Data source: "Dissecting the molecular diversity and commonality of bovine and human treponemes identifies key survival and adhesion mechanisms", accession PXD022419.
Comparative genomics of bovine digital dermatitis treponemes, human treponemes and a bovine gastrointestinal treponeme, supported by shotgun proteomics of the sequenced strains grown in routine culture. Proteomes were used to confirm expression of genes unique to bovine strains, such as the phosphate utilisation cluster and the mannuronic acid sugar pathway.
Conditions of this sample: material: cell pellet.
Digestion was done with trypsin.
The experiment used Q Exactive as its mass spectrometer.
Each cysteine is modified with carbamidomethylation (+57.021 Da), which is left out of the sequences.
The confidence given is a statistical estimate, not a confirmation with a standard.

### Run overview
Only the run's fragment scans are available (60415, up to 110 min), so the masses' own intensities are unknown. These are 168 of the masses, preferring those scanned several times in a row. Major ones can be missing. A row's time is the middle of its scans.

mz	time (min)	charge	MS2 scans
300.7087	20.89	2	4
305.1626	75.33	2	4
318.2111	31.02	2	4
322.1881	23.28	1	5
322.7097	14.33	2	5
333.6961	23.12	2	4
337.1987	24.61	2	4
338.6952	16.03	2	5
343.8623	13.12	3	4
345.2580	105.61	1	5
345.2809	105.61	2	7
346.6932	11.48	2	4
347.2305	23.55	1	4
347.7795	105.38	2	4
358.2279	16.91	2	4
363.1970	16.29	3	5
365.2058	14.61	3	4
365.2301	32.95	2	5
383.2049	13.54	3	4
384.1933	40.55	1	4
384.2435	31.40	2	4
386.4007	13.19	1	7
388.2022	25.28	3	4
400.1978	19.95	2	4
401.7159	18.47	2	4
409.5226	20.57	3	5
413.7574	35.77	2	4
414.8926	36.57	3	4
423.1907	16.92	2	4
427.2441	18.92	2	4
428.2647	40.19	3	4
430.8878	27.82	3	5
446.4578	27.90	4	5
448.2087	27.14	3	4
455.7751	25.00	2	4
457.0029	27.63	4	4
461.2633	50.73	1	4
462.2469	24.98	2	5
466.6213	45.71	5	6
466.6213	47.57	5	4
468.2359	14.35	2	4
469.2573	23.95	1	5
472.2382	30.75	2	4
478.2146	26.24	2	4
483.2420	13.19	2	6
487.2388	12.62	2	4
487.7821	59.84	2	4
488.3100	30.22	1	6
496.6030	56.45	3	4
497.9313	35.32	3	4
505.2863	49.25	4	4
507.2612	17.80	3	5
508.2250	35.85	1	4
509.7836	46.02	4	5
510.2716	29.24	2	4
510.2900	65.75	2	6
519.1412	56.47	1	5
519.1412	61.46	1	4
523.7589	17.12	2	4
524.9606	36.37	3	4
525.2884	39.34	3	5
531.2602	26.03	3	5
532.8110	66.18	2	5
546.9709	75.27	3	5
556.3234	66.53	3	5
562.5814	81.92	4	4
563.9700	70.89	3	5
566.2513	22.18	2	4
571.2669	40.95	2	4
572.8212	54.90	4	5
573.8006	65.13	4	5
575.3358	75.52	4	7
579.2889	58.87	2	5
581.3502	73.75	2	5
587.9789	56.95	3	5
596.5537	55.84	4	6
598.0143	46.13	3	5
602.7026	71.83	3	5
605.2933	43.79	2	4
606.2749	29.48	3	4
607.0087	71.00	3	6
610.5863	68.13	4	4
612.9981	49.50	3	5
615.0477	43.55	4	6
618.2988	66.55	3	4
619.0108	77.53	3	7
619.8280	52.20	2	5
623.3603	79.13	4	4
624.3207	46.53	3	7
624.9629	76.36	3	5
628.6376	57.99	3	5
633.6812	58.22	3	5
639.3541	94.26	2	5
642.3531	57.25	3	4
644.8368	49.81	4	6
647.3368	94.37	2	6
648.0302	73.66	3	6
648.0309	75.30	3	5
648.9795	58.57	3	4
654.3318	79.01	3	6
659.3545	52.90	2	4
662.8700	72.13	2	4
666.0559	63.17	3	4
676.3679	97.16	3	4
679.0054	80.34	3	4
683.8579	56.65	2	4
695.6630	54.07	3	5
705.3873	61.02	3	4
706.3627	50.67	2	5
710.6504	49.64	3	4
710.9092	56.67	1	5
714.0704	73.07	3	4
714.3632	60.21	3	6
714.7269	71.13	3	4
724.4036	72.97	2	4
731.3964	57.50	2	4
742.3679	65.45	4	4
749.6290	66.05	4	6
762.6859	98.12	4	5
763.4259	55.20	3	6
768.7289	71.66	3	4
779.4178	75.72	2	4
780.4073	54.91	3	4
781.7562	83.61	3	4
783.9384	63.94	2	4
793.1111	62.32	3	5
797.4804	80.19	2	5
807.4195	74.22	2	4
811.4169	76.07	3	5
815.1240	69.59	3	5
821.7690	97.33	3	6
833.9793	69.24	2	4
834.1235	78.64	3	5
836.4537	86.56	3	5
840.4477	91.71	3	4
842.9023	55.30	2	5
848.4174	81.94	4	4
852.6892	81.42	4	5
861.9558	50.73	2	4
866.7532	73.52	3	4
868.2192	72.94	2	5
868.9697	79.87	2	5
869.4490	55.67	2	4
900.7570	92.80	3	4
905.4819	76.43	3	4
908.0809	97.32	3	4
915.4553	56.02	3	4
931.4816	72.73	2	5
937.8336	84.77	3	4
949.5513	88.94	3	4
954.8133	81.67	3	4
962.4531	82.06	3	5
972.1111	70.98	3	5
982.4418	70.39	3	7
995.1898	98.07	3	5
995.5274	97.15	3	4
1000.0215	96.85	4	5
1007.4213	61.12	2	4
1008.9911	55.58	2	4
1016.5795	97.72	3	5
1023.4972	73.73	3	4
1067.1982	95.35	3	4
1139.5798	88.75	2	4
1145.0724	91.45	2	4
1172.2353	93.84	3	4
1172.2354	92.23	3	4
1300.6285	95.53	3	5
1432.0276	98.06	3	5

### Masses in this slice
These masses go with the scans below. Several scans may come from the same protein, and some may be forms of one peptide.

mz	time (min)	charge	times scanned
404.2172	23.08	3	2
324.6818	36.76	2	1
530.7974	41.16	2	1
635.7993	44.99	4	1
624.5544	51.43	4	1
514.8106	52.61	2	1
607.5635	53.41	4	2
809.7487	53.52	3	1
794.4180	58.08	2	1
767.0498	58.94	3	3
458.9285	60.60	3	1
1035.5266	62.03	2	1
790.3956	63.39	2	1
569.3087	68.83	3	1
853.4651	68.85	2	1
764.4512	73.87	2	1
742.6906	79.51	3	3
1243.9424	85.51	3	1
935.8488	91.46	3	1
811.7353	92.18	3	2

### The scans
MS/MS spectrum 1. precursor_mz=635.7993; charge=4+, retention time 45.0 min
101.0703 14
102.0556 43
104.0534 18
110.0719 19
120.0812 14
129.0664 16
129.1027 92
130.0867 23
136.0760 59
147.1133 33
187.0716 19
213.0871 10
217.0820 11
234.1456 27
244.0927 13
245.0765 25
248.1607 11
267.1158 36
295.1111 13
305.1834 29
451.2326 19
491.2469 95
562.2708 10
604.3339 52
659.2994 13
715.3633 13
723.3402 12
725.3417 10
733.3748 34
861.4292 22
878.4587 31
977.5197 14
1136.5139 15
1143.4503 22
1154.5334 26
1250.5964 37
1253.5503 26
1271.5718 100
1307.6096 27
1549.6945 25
Interpretation: MDKPFIHESSYVDEGAEIGEGTK selected as M+1, probability 0.90
Protein: N-acetyltransferase (wbpD, A0A0B7GTW9, Treponema phagedenis)
Annotation: internal GA-CO = 101.07; imm(E) = 102.06; imm(M) = 104.05; imm(H) = 110.07; imm(F) = 120.08; internal GA = 129.07; y1-H2O = 129.10; y1-NH3 = 130.09; imm(Y) = 136.08; y1 = 147.11; internal EG = 187.07; internal ES = 217.08; internal GEG = 244.09; internal DE = 245.08; y2 = 248.16; y3 = 305.18; y5 = 491.25; y6 = 604.33; b11-H2O++ = 659.30; y7-H2O = 715.36; y7 = 733.37; y9 = 861.43; b10-H2O = 1154.53; b13 = 1549.69

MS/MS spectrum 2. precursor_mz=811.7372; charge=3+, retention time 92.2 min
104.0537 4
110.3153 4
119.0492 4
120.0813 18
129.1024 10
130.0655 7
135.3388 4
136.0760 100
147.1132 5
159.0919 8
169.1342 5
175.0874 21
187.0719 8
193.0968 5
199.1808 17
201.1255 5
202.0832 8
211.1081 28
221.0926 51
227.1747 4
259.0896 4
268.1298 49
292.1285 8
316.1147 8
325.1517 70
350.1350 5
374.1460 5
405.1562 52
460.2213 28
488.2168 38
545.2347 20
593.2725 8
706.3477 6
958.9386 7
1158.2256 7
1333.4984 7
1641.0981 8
Interpretation: no peptide assigned

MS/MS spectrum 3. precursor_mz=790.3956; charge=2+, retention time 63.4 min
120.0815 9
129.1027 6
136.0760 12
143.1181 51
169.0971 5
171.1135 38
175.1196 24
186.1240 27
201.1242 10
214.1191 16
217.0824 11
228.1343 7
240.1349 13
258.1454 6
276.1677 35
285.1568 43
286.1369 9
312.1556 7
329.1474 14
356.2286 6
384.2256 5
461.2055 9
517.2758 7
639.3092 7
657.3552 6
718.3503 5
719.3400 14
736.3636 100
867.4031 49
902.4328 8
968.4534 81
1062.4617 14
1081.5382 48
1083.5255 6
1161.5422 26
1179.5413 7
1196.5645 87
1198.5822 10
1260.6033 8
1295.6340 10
Interpretation: GLNVDLTMPSFETR, probability 0.99
Protein: Chromosomal replication initiator protein DnaA (dnaA, A0A0B7GSL8, Treponema phagedenis)
Annotation: imm(F) = 120.08; a2 = 143.12; b2 = 171.11; y1 = 175.12; internal NV-CO = 186.12; internal NV = 214.12; internal LN = 228.13; y2 = 276.17; b3 = 285.16; internal NVD = 329.15; a4 = 356.23; b4 = 384.23; internal DLTM = 461.21; y5 = 639.31; y6-H2O = 718.35; y6-NH3 = 719.34; y6 = 736.36; y7 = 867.40; y8 = 968.45; y9 = 1081.54; y10-NH3 = 1179.54; y10 = 1196.56; y11 = 1295.63

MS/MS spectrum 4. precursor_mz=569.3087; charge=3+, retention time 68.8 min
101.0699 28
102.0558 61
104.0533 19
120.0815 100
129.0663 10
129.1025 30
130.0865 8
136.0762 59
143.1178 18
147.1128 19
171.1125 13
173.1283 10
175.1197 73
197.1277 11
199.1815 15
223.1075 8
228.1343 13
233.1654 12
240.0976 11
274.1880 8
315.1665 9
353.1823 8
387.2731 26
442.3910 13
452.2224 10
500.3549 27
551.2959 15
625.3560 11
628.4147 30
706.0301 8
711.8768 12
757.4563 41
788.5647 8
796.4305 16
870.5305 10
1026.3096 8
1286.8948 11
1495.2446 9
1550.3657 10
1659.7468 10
Interpretation: LNSYQTEIEQLLVR, probability 0.99
Protein: Uncharacterized protein (FUT82_11325, A0A0B7GSX0, Treponema phagedenis)
Annotation: imm(Q) = 101.07; imm(E) = 102.06; imm(Y) = 136.08; y1 = 175.12; b2 = 228.13; y2 = 274.19; b3 = 315.17; y3 = 387.27; y4 = 500.35; y5 = 628.41; y6 = 757.46; y7 = 870.53

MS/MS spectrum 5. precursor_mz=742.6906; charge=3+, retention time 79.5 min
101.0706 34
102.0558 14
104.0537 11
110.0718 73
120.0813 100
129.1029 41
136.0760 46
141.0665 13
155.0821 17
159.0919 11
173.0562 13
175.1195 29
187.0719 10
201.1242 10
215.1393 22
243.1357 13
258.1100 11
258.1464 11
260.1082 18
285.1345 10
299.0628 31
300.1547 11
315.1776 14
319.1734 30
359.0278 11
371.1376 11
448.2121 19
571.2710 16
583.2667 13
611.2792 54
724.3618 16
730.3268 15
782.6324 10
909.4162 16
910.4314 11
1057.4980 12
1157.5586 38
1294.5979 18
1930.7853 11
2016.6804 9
Interpretation: DGLQEELFHTFNALYESGR, probability 0.90
Protein: Chromosomal replication initiator protein DnaA (dnaA, A0A0B7GSL8, Treponema phagedenis)
Annotation: imm(Q) = 101.07; imm(E) = 102.06; imm(H) = 110.07; imm(F) = 120.08; imm(Y) = 136.08; b2 = 173.06; y1 = 175.12; internal EL-CO = 215.14; internal EL = 243.14; internal QE = 258.11; a3 = 258.15; internal FH = 285.13; y3 = 319.17; y4 = 448.21; y5 = 611.28; y6 = 724.36; y10 = 1157.56

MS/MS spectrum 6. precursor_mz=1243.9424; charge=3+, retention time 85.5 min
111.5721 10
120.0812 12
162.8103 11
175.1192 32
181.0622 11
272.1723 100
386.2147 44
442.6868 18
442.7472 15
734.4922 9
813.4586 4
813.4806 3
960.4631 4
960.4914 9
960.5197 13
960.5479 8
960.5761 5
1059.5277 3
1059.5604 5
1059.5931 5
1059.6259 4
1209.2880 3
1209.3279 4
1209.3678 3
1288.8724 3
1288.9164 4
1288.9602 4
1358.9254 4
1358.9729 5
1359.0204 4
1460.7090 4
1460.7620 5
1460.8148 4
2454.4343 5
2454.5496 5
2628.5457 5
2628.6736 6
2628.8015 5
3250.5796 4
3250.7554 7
Interpretation: IQNNVSLYDDIIIEDDVFCGPSCVFTNVINPR selected as M+3, probability 0.55; alternatively something else, probability 0.45
Protein: Transferase hexapeptide repeat containingprotein (TPE_0188, S6A7U2, Treponema pedis), if the peptide is right
Annotation: imm(F) = 120.08; y1 = 175.12; y2 = 272.17; y3 = 386.21; y7 = 813.46; y8 = 960.52; y9 = 1059.59

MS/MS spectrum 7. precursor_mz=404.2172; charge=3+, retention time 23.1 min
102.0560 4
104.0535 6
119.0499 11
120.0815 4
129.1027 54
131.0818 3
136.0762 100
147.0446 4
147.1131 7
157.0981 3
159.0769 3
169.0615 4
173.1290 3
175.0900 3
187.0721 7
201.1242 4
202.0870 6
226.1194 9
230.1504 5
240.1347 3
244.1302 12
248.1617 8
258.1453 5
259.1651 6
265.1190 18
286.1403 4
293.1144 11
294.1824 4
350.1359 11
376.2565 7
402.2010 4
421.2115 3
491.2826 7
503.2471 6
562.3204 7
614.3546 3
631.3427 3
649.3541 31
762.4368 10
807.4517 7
Interpretation: YEGVISADKTK, probability 0.99
Protein: Lipoprotein (TPHV1_20210, A0A0B7GT70, Treponema phagedenis)
Annotation: imm(E) = 102.06; y1-H2O = 129.10; internal SA-CO = 131.08; imm(Y) = 136.08; y1 = 147.11; internal GV = 157.10; internal SA = 159.08; internal EG-H2O = 169.06; internal IS-CO = 173.13; internal EG = 187.07; internal IS = 201.12; y2-H2O = 230.15; internal DK = 244.13; y2 = 248.16; a2 = 265.12; internal EGV = 286.14; b2 = 293.11; b3 = 350.14; y3 = 376.26; internal SADK = 402.20; y4 = 491.28; y5 = 562.32; y6-H2O = 631.34; y6 = 649.35; y7 = 762.44

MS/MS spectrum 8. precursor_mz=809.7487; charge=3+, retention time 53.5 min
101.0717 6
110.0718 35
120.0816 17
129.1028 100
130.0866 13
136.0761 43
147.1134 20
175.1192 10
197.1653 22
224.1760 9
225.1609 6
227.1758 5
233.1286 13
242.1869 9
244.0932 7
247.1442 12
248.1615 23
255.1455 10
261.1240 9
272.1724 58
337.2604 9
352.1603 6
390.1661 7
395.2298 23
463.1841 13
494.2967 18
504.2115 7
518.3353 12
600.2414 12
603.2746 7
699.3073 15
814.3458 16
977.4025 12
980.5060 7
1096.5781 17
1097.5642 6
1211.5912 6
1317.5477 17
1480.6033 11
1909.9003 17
Interpretation: KLIYPSYDHVDPYENVVFTK, probability 0.90
Protein: Lipoprotein (TPHV1_20210, A0A0B7GT70, Treponema phagedenis)
Annotation: imm(H) = 110.07; imm(F) = 120.08; y1-H2O = 129.10; y1-NH3 = 130.09; imm(Y) = 136.08; y1 = 147.11; b2-H2O = 224.18; b2-NH3 = 225.16; internal LI = 227.18; internal YP-CO = 233.13; b2 = 242.19; internal EN = 244.09; internal VF = 247.14; y2 = 248.16; internal YP = 261.12; b3-H2O = 337.26; internal DHV = 352.16; internal PYE = 390.17; y3 = 395.23; internal PSYD = 463.18; y4 = 494.30; internal PYEN = 504.21; b4 = 518.34; internal PSYDH = 600.24; internal PYENV = 603.27; internal PSYDHV = 699.31; b8 = 980.51; y9 = 1096.58; y10 = 1211.59; y16 = 1909.90

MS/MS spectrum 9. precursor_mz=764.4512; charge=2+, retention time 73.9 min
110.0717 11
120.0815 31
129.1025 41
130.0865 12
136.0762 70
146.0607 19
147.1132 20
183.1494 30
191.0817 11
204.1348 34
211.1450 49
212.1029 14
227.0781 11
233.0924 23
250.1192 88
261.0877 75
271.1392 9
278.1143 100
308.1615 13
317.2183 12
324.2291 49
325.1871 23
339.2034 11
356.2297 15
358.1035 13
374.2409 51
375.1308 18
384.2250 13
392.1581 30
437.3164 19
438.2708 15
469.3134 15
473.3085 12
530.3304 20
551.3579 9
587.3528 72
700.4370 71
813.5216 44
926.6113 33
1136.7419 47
Interpretation: NYNPLLILGGVGLGK, probability 0.99
Protein: Chromosomal replication initiator protein DnaA (dnaA, A0A0B7GSL8, Treponema phagedenis)
Annotation: y1-H2O = 129.10; y1-NH3 = 130.09; imm(Y) = 136.08; y1 = 147.11; internal PL-CO = 183.15; y2 = 204.13; internal PL = 211.15; internal NP = 212.10; a2 = 250.12; b2-NH3 = 261.09; internal GGVG = 271.14; b2 = 278.11; y3 = 317.22; internal PLL = 324.23; internal NPL = 325.19; y4-H2O = 356.23; y4 = 374.24; b3-NH3 = 375.13; b3 = 392.16; internal PLLI = 437.32; internal NPLL = 438.27; y5 = 473.31; y6 = 530.33; y7 = 587.35; y8 = 700.44; y9 = 813.52; y10 = 926.61; y12 = 1136.74

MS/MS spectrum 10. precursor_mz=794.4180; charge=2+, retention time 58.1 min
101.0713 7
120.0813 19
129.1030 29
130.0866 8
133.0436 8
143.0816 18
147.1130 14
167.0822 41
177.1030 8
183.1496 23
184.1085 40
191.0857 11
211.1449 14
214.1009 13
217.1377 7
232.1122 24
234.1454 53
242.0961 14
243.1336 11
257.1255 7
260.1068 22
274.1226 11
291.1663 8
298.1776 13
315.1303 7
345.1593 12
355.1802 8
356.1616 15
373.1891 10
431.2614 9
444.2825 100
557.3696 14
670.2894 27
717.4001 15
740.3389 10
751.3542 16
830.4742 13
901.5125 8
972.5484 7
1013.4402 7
Interpretation: QMLENAALCLPISK, probability 0.99
Protein: Glycosyltransferase (FUT82_16500, A0A0B7GV18, Treponema phagedenis)
Annotation: a1 = 101.07; y1-H2O = 129.10; y1-NH3 = 130.09; imm(C(cam)) = 133.04; internal AA = 143.08; y1 = 147.11; internal LP-CO = 183.15; internal LP = 211.14; a2 = 232.11; y2 = 234.15; b2-H2O = 242.10; internal LE = 243.13; internal NAA = 257.13; b2 = 260.11; internal LC = 274.12; internal PIS = 298.18; internal ENA = 315.13; internal ALC = 345.16; b3-H2O = 355.18; b3-NH3 = 356.16; b3 = 373.19; y4 = 444.28; y5 = 557.37; b6-NH3 = 670.29; y6 = 717.40; b7-H2O = 740.34; y7 = 830.47; y8 = 901.51; y9 = 972.55; b9-H2O = 1013.44

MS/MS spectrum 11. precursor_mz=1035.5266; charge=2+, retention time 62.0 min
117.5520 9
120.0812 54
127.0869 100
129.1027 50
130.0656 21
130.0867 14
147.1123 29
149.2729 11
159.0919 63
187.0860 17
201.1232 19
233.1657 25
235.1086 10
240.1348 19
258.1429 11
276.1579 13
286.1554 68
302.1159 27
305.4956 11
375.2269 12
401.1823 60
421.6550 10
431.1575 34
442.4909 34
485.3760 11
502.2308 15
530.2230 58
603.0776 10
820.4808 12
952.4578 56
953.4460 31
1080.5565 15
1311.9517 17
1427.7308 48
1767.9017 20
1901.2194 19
Interpretation: no confident match

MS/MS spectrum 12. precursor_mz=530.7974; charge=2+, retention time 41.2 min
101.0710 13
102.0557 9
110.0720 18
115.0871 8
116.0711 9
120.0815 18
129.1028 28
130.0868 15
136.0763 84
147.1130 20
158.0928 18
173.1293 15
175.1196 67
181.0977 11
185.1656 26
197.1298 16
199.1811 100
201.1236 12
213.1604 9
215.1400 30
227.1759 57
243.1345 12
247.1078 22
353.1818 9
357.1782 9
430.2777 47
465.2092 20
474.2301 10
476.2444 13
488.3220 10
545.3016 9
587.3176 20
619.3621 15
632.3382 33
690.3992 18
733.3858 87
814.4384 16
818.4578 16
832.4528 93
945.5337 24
Interpretation: EIQAMVITR, probability 0.99
Protein: Uncharacterized protein (FUT82_10095, A0AAE6M742, Treponema phagedenis)
Annotation: imm(Q) = 101.07; a1 = 102.06; y1-NH3 = 158.09; y1 = 175.12; a2 = 215.14; b2 = 243.13; b3-H2O = 353.18; y4 = 488.32; y5 = 619.36; y6 = 690.40; y7 = 818.46
Likely interfering peptide: ILVTSDLAAR, 2+, precursor 529.82. Ions: b2 = 227.18; y4 = 430.28; y6 = 632.34; y7 = 733.39; y8 = 832.45; y9 = 945.53

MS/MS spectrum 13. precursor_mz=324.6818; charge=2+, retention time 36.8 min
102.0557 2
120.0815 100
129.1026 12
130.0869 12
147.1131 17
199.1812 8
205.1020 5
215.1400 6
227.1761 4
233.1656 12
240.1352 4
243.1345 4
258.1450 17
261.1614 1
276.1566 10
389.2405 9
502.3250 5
Interpretation: not identified

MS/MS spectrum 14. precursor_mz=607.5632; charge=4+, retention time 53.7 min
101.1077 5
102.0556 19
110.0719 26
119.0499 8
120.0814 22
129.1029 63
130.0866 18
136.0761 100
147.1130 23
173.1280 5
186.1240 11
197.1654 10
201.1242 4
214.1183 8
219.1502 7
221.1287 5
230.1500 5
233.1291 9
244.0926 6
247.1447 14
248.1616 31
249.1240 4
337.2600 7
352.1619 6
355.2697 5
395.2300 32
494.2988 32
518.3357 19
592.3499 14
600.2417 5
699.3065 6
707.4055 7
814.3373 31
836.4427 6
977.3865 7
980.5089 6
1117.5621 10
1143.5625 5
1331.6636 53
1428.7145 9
Same neutral mass as scan 8, at another charge and at about the same time. The peaks in common include that scan's b4, b8, y1, y2, y3 and y4.
Interpretation: KLIYPSYDHVDPYENVVFTK, probability 0.99
Protein: Lipoprotein (TPHV1_20210, A0A0B7GT70, Treponema phagedenis)
Annotation: a1 = 101.11; imm(E) = 102.06; imm(H) = 110.07; imm(F) = 120.08; y1-H2O = 129.10; y1-NH3 = 130.09; imm(Y) = 136.08; y1 = 147.11; internal NV-CO = 186.12; internal NV = 214.12; internal VF-CO = 219.15; internal FT-CO = 221.13; y2-H2O = 230.15; internal EN = 244.09; internal VF = 247.14; y2 = 248.16; internal FT = 249.12; b3-H2O = 337.26; internal DHV = 352.16; b3 = 355.27; y3 = 395.23; y4 = 494.30; b4 = 518.34; internal PSYDH = 600.24; internal PSYDHV = 699.31; y6 = 707.41; y7 = 836.44; b8 = 980.51; b9 = 1117.56; b11 = 1331.66; b12 = 1428.71

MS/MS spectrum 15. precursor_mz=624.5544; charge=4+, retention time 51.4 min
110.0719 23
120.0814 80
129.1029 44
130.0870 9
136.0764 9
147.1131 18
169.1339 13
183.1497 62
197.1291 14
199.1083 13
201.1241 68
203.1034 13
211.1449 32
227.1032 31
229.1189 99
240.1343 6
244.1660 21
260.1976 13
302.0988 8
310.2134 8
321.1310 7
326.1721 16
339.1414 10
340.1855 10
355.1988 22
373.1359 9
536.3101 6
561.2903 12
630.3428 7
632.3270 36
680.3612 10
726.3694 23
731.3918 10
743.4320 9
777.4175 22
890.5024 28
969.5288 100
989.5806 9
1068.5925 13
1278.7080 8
Interpretation: NSHPALKDNYTFDNFVAGEDLK, probability 0.90
Protein: Chromosomal replication initiator protein DnaA (dnaA, A0A0B7GSL8, Treponema phagedenis)
Annotation: imm(H) = 110.07; imm(F) = 120.08; y1-H2O = 129.10; y1-NH3 = 130.09; imm(Y) = 136.08; y1 = 147.11; y2 = 260.20; internal GED = 302.10; b3-H2O = 321.13; b3 = 339.14; internal AGED = 373.14; y5 = 561.29; y6 = 632.33; y7 = 731.39
Likely interfering peptide: VEVPLPEKPVEPIVPEIKEEPK, 4+, precursor 624.61. Ions: b2 = 229.12; y2 = 244.17; y5 = 630.34; y6 = 743.43; y8 = 969.53; y9 = 1068.59

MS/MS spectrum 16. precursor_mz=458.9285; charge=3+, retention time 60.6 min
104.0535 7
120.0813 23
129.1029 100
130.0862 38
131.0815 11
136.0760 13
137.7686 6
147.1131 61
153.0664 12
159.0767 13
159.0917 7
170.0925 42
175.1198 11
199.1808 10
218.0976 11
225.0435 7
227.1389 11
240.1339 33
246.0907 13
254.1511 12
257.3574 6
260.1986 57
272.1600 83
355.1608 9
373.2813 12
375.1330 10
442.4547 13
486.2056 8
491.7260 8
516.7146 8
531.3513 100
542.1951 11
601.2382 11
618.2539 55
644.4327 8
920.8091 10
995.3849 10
Interpretation: NMEKDIISAIIK, probability 0.99
Protein: Glycosyltransferase (FUT82_16500, A0A0B7GV18, Treponema phagedenis)
Annotation: imm(M) = 104.05; y1-H2O = 129.10; y1-NH3 = 130.09; internal SA-CO = 131.08; y1 = 147.11; internal SA = 159.08; a2 = 218.10; b2 = 246.09; internal ISA-H2O = 254.15; y2 = 260.20; internal ISA = 272.16; y3 = 373.28; b3 = 375.13; b4-NH3 = 486.21; y5 = 531.35; b5 = 618.25; y6 = 644.43

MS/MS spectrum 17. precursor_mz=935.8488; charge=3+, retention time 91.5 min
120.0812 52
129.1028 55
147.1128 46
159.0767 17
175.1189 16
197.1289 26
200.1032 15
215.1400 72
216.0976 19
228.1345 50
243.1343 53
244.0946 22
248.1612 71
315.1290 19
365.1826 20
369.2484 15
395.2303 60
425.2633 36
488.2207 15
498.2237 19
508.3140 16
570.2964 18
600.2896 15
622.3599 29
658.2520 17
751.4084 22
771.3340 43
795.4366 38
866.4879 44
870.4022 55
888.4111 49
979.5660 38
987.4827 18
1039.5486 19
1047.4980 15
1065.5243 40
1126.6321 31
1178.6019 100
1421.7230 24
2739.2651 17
Interpretation: none found
Several fragments fit a peptide of similar m/z: ELGTDCLVVATGGLSGVLENAENLFTK, 3+, precursor 936.48. Ions: y1 = 147.11; b2 = 243.13; y2 = 248.16; y3 = 395.23; y4 = 508.31; y5 = 622.36; b8 = 888.41; b9 = 987.48; y9 = 1065.52; y10 = 1178.60; y13 = 1421.72

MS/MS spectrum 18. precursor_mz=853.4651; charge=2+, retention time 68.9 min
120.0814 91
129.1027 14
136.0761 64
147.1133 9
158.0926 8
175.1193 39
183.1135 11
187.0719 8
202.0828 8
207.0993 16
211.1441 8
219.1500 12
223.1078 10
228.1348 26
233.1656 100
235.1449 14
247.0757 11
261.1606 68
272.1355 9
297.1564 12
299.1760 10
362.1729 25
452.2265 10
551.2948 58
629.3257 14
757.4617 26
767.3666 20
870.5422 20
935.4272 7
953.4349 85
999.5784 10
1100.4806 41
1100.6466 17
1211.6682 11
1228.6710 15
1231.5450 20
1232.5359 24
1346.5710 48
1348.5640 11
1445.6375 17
Same neutral mass as scan 4, in a different charge state and at about the same time. Shared peaks include scan 4's b2, y1, y6 and y7.
Interpretation: LNSYQTEIEQLLVR, probability 0.99
Protein: Uncharacterized protein (FUT82_11325, A0A0B7GSX0, Treponema phagedenis)
Annotation: imm(Y) = 136.08; y1-NH3 = 158.09; y1 = 175.12; b2 = 228.13; b3-H2O = 297.16; y6 = 757.46; y7 = 870.54; y8 = 999.58; y9 = 1100.65; y10-NH3 = 1211.67; y10 = 1228.67
Likely interfering peptide: LFVDMFGETDVYNR, 2+, precursor 853.40. Ions: b2 = 261.16; y3 = 452.23; y4 = 551.29; y6 = 767.37; y8 = 953.43; y10 = 1231.55; y11 = 1346.57; y12 = 1445.64

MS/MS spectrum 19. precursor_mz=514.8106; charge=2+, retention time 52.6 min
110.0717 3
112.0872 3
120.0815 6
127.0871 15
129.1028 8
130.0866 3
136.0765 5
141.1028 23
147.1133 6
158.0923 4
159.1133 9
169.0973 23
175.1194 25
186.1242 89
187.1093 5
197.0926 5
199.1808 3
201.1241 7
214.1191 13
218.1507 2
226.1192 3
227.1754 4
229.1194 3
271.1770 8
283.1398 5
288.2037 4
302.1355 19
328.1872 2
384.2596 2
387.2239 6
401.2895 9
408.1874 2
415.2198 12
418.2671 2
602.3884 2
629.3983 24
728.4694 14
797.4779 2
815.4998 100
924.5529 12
Interpretation: NVSVDIILR, probability 0.99
Protein: Chromosomal replication initiator protein DnaA (dnaA, A0A0B7GSL8, Treponema phagedenis)
Annotation: imm(R-NH3) = 112.09; y1-NH3 = 158.09; internal VS-CO = 159.11; internal VS-H2O = 169.10; y1 = 175.12; a2 = 186.12; internal VS = 187.11; b2-NH3 = 197.09; internal II-CO = 199.18; internal DI-CO = 201.12; b2 = 214.12; internal II = 227.18; internal DI = 229.12; y2-NH3 = 271.18; b3-H2O = 283.14; y2 = 288.20; internal SVD = 302.14; internal VDI = 328.19; y3-NH3 = 384.26; y3 = 401.29; internal SVDI = 415.22; y5 = 629.40; y6 = 728.47; y7 = 815.50

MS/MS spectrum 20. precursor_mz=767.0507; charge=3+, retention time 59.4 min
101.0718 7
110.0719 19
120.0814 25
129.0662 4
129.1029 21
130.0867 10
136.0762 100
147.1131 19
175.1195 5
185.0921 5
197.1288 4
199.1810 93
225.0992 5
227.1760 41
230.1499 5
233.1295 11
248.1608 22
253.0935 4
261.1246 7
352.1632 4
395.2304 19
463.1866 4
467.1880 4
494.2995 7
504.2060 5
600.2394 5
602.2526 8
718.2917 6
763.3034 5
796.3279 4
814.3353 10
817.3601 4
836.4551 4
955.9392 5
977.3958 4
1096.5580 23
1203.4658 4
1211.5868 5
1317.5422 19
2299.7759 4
Relative to scan 14, the neutral mass is about 128.09 Da lighter. Shared peaks include scan 14's y1, y2, y3, y4 and y7. Shifted by that mass: that scan's b3 to 227.18 (b2 here).
Interpretation: LIYPSYDHVDPYENVVFTK, probability 0.90
Protein: Lipoprotein (TPHV1_20210, A0A0B7GT70, Treponema phagedenis)
Annotation: imm(H) = 110.07; imm(F) = 120.08; y1-H2O = 129.10; y1-NH3 = 130.09; imm(Y) = 136.08; y1 = 147.11; internal PS = 185.09; a2 = 199.18; internal DH-CO = 225.10; b2 = 227.18; y2-H2O = 230.15; internal YP-CO = 233.13; y2 = 248.16; internal DH = 253.09; internal YP = 261.12; internal DHV = 352.16; y3 = 395.23; internal PSYD = 463.19; internal DHVD = 467.19; y4 = 494.30; internal PSYDH = 600.24; y7 = 836.46; y9 = 1096.56; y10 = 1211.59

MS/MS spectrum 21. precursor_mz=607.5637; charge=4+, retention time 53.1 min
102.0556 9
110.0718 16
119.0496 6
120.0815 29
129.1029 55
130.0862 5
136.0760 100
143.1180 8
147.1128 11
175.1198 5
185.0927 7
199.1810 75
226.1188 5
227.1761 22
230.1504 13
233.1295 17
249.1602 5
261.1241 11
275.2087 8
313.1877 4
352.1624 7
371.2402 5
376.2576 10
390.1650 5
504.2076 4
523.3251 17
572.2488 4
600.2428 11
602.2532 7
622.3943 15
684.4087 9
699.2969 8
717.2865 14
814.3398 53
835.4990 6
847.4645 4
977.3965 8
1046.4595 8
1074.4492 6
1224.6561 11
Against scan 20, the neutral mass is about 128.10 Da heavier. The peaks in common include scan 20's b2 and y1. Moved by the same mass: that scan's y2 to 376.26 (y3 here), y3 to 523.33 (y4 here), y4 to 622.39 (y5 here), y9 to 1224.66 (y10 here).
Interpretation: LIYPSYDHVDPYENVVFTKK, probability 0.90
Protein: Lipoprotein (TPHV1_20210, A0A0B7GT70, Treponema phagedenis)
Annotation: imm(E) = 102.06; imm(H) = 110.07; imm(F) = 120.08; y1-H2O = 129.10; y1-NH3 = 130.09; imm(Y) = 136.08; y1 = 147.11; internal PS = 185.09; a2 = 199.18; b2 = 227.18; internal TK = 230.15; internal YP-CO = 233.13; internal YP = 261.12; y2 = 275.21; internal NVV = 313.19; internal DHV = 352.16; y3 = 376.26; internal PYE = 390.17; internal PYEN = 504.21; y4 = 523.33; internal PSYDH = 600.24; y5 = 622.39; y7 = 835.50; y10 = 1224.66

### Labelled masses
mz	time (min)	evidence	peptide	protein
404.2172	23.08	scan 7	YEGVISADKTK	Lipoprotein (A0A0B7GT70)
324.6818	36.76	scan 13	unlabelled	-
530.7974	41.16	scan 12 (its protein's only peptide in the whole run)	EIQAMVITR	Uncharacterized protein (A0AAE6M742) (rests on one peptide)
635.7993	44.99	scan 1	MDKPFIHESSYVDEGAEIGEGTK selected as M+1	wbpD
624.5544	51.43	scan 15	NSHPALKDNYTFDNFVAGEDLK	dnaA
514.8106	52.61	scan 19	NVSVDIILR	dnaA
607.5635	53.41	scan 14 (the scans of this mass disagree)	KLIYPSYDHVDPYENVVFTK	Lipoprotein (A0A0B7GT70)
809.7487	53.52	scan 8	KLIYPSYDHVDPYENVVFTK	Lipoprotein (A0A0B7GT70)
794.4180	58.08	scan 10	QMLENAALCLPISK	Glycosyltransferase (A0A0B7GV18)
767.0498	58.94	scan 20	LIYPSYDHVDPYENVVFTK	Lipoprotein (A0A0B7GT70)
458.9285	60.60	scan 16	NMEKDIISAIIK	Glycosyltransferase (A0A0B7GV18)
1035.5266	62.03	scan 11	unlabelled	-
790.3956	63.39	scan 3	GLNVDLTMPSFETR	dnaA
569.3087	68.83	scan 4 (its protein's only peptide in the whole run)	LNSYQTEIEQLLVR	Uncharacterized protein (A0A0B7GSX0) (rests on one peptide)
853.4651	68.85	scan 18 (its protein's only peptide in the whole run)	LNSYQTEIEQLLVR	Uncharacterized protein (A0A0B7GSX0) (rests on one peptide)
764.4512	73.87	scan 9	NYNPLLILGGVGLGK	dnaA
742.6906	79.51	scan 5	DGLQEELFHTFNALYESGR	dnaA
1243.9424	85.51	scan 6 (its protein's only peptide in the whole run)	IQNNVSLYDDIIIEDDVFCGPSCVFTNVINPR selected as M+3 (uncertain)	Transferase hexapeptide repeat containingprotein (S6A7U2), if the peptide is right (rests on one peptide)
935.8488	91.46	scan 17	unlabelled	-
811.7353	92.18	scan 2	unlabelled	-

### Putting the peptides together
- Scans 3, 5, 9, 15 and 19: 5 peptides of Chromosomal replication initiator protein DnaA (dnaA, A0A0B7GSL8, Treponema phagedenis). These scans cover residues 116-137, 153-167, 232-250, 277-290 and 368-376 of its 466 residues.
- Scans 7, 8, 14, 20 and 21: 4 peptides of Lipoprotein (TPHV1_20210, A0A0B7GT70, Treponema phagedenis). These scans cover residues 206-216 and 221-241 of its 242 residues.
- Scans 10 and 16: 2 peptides of Glycosyltransferase (FUT82_16500, A0A0B7GV18, Treponema phagedenis). These scans cover residues 56-69 and 143-154 of its 249 residues.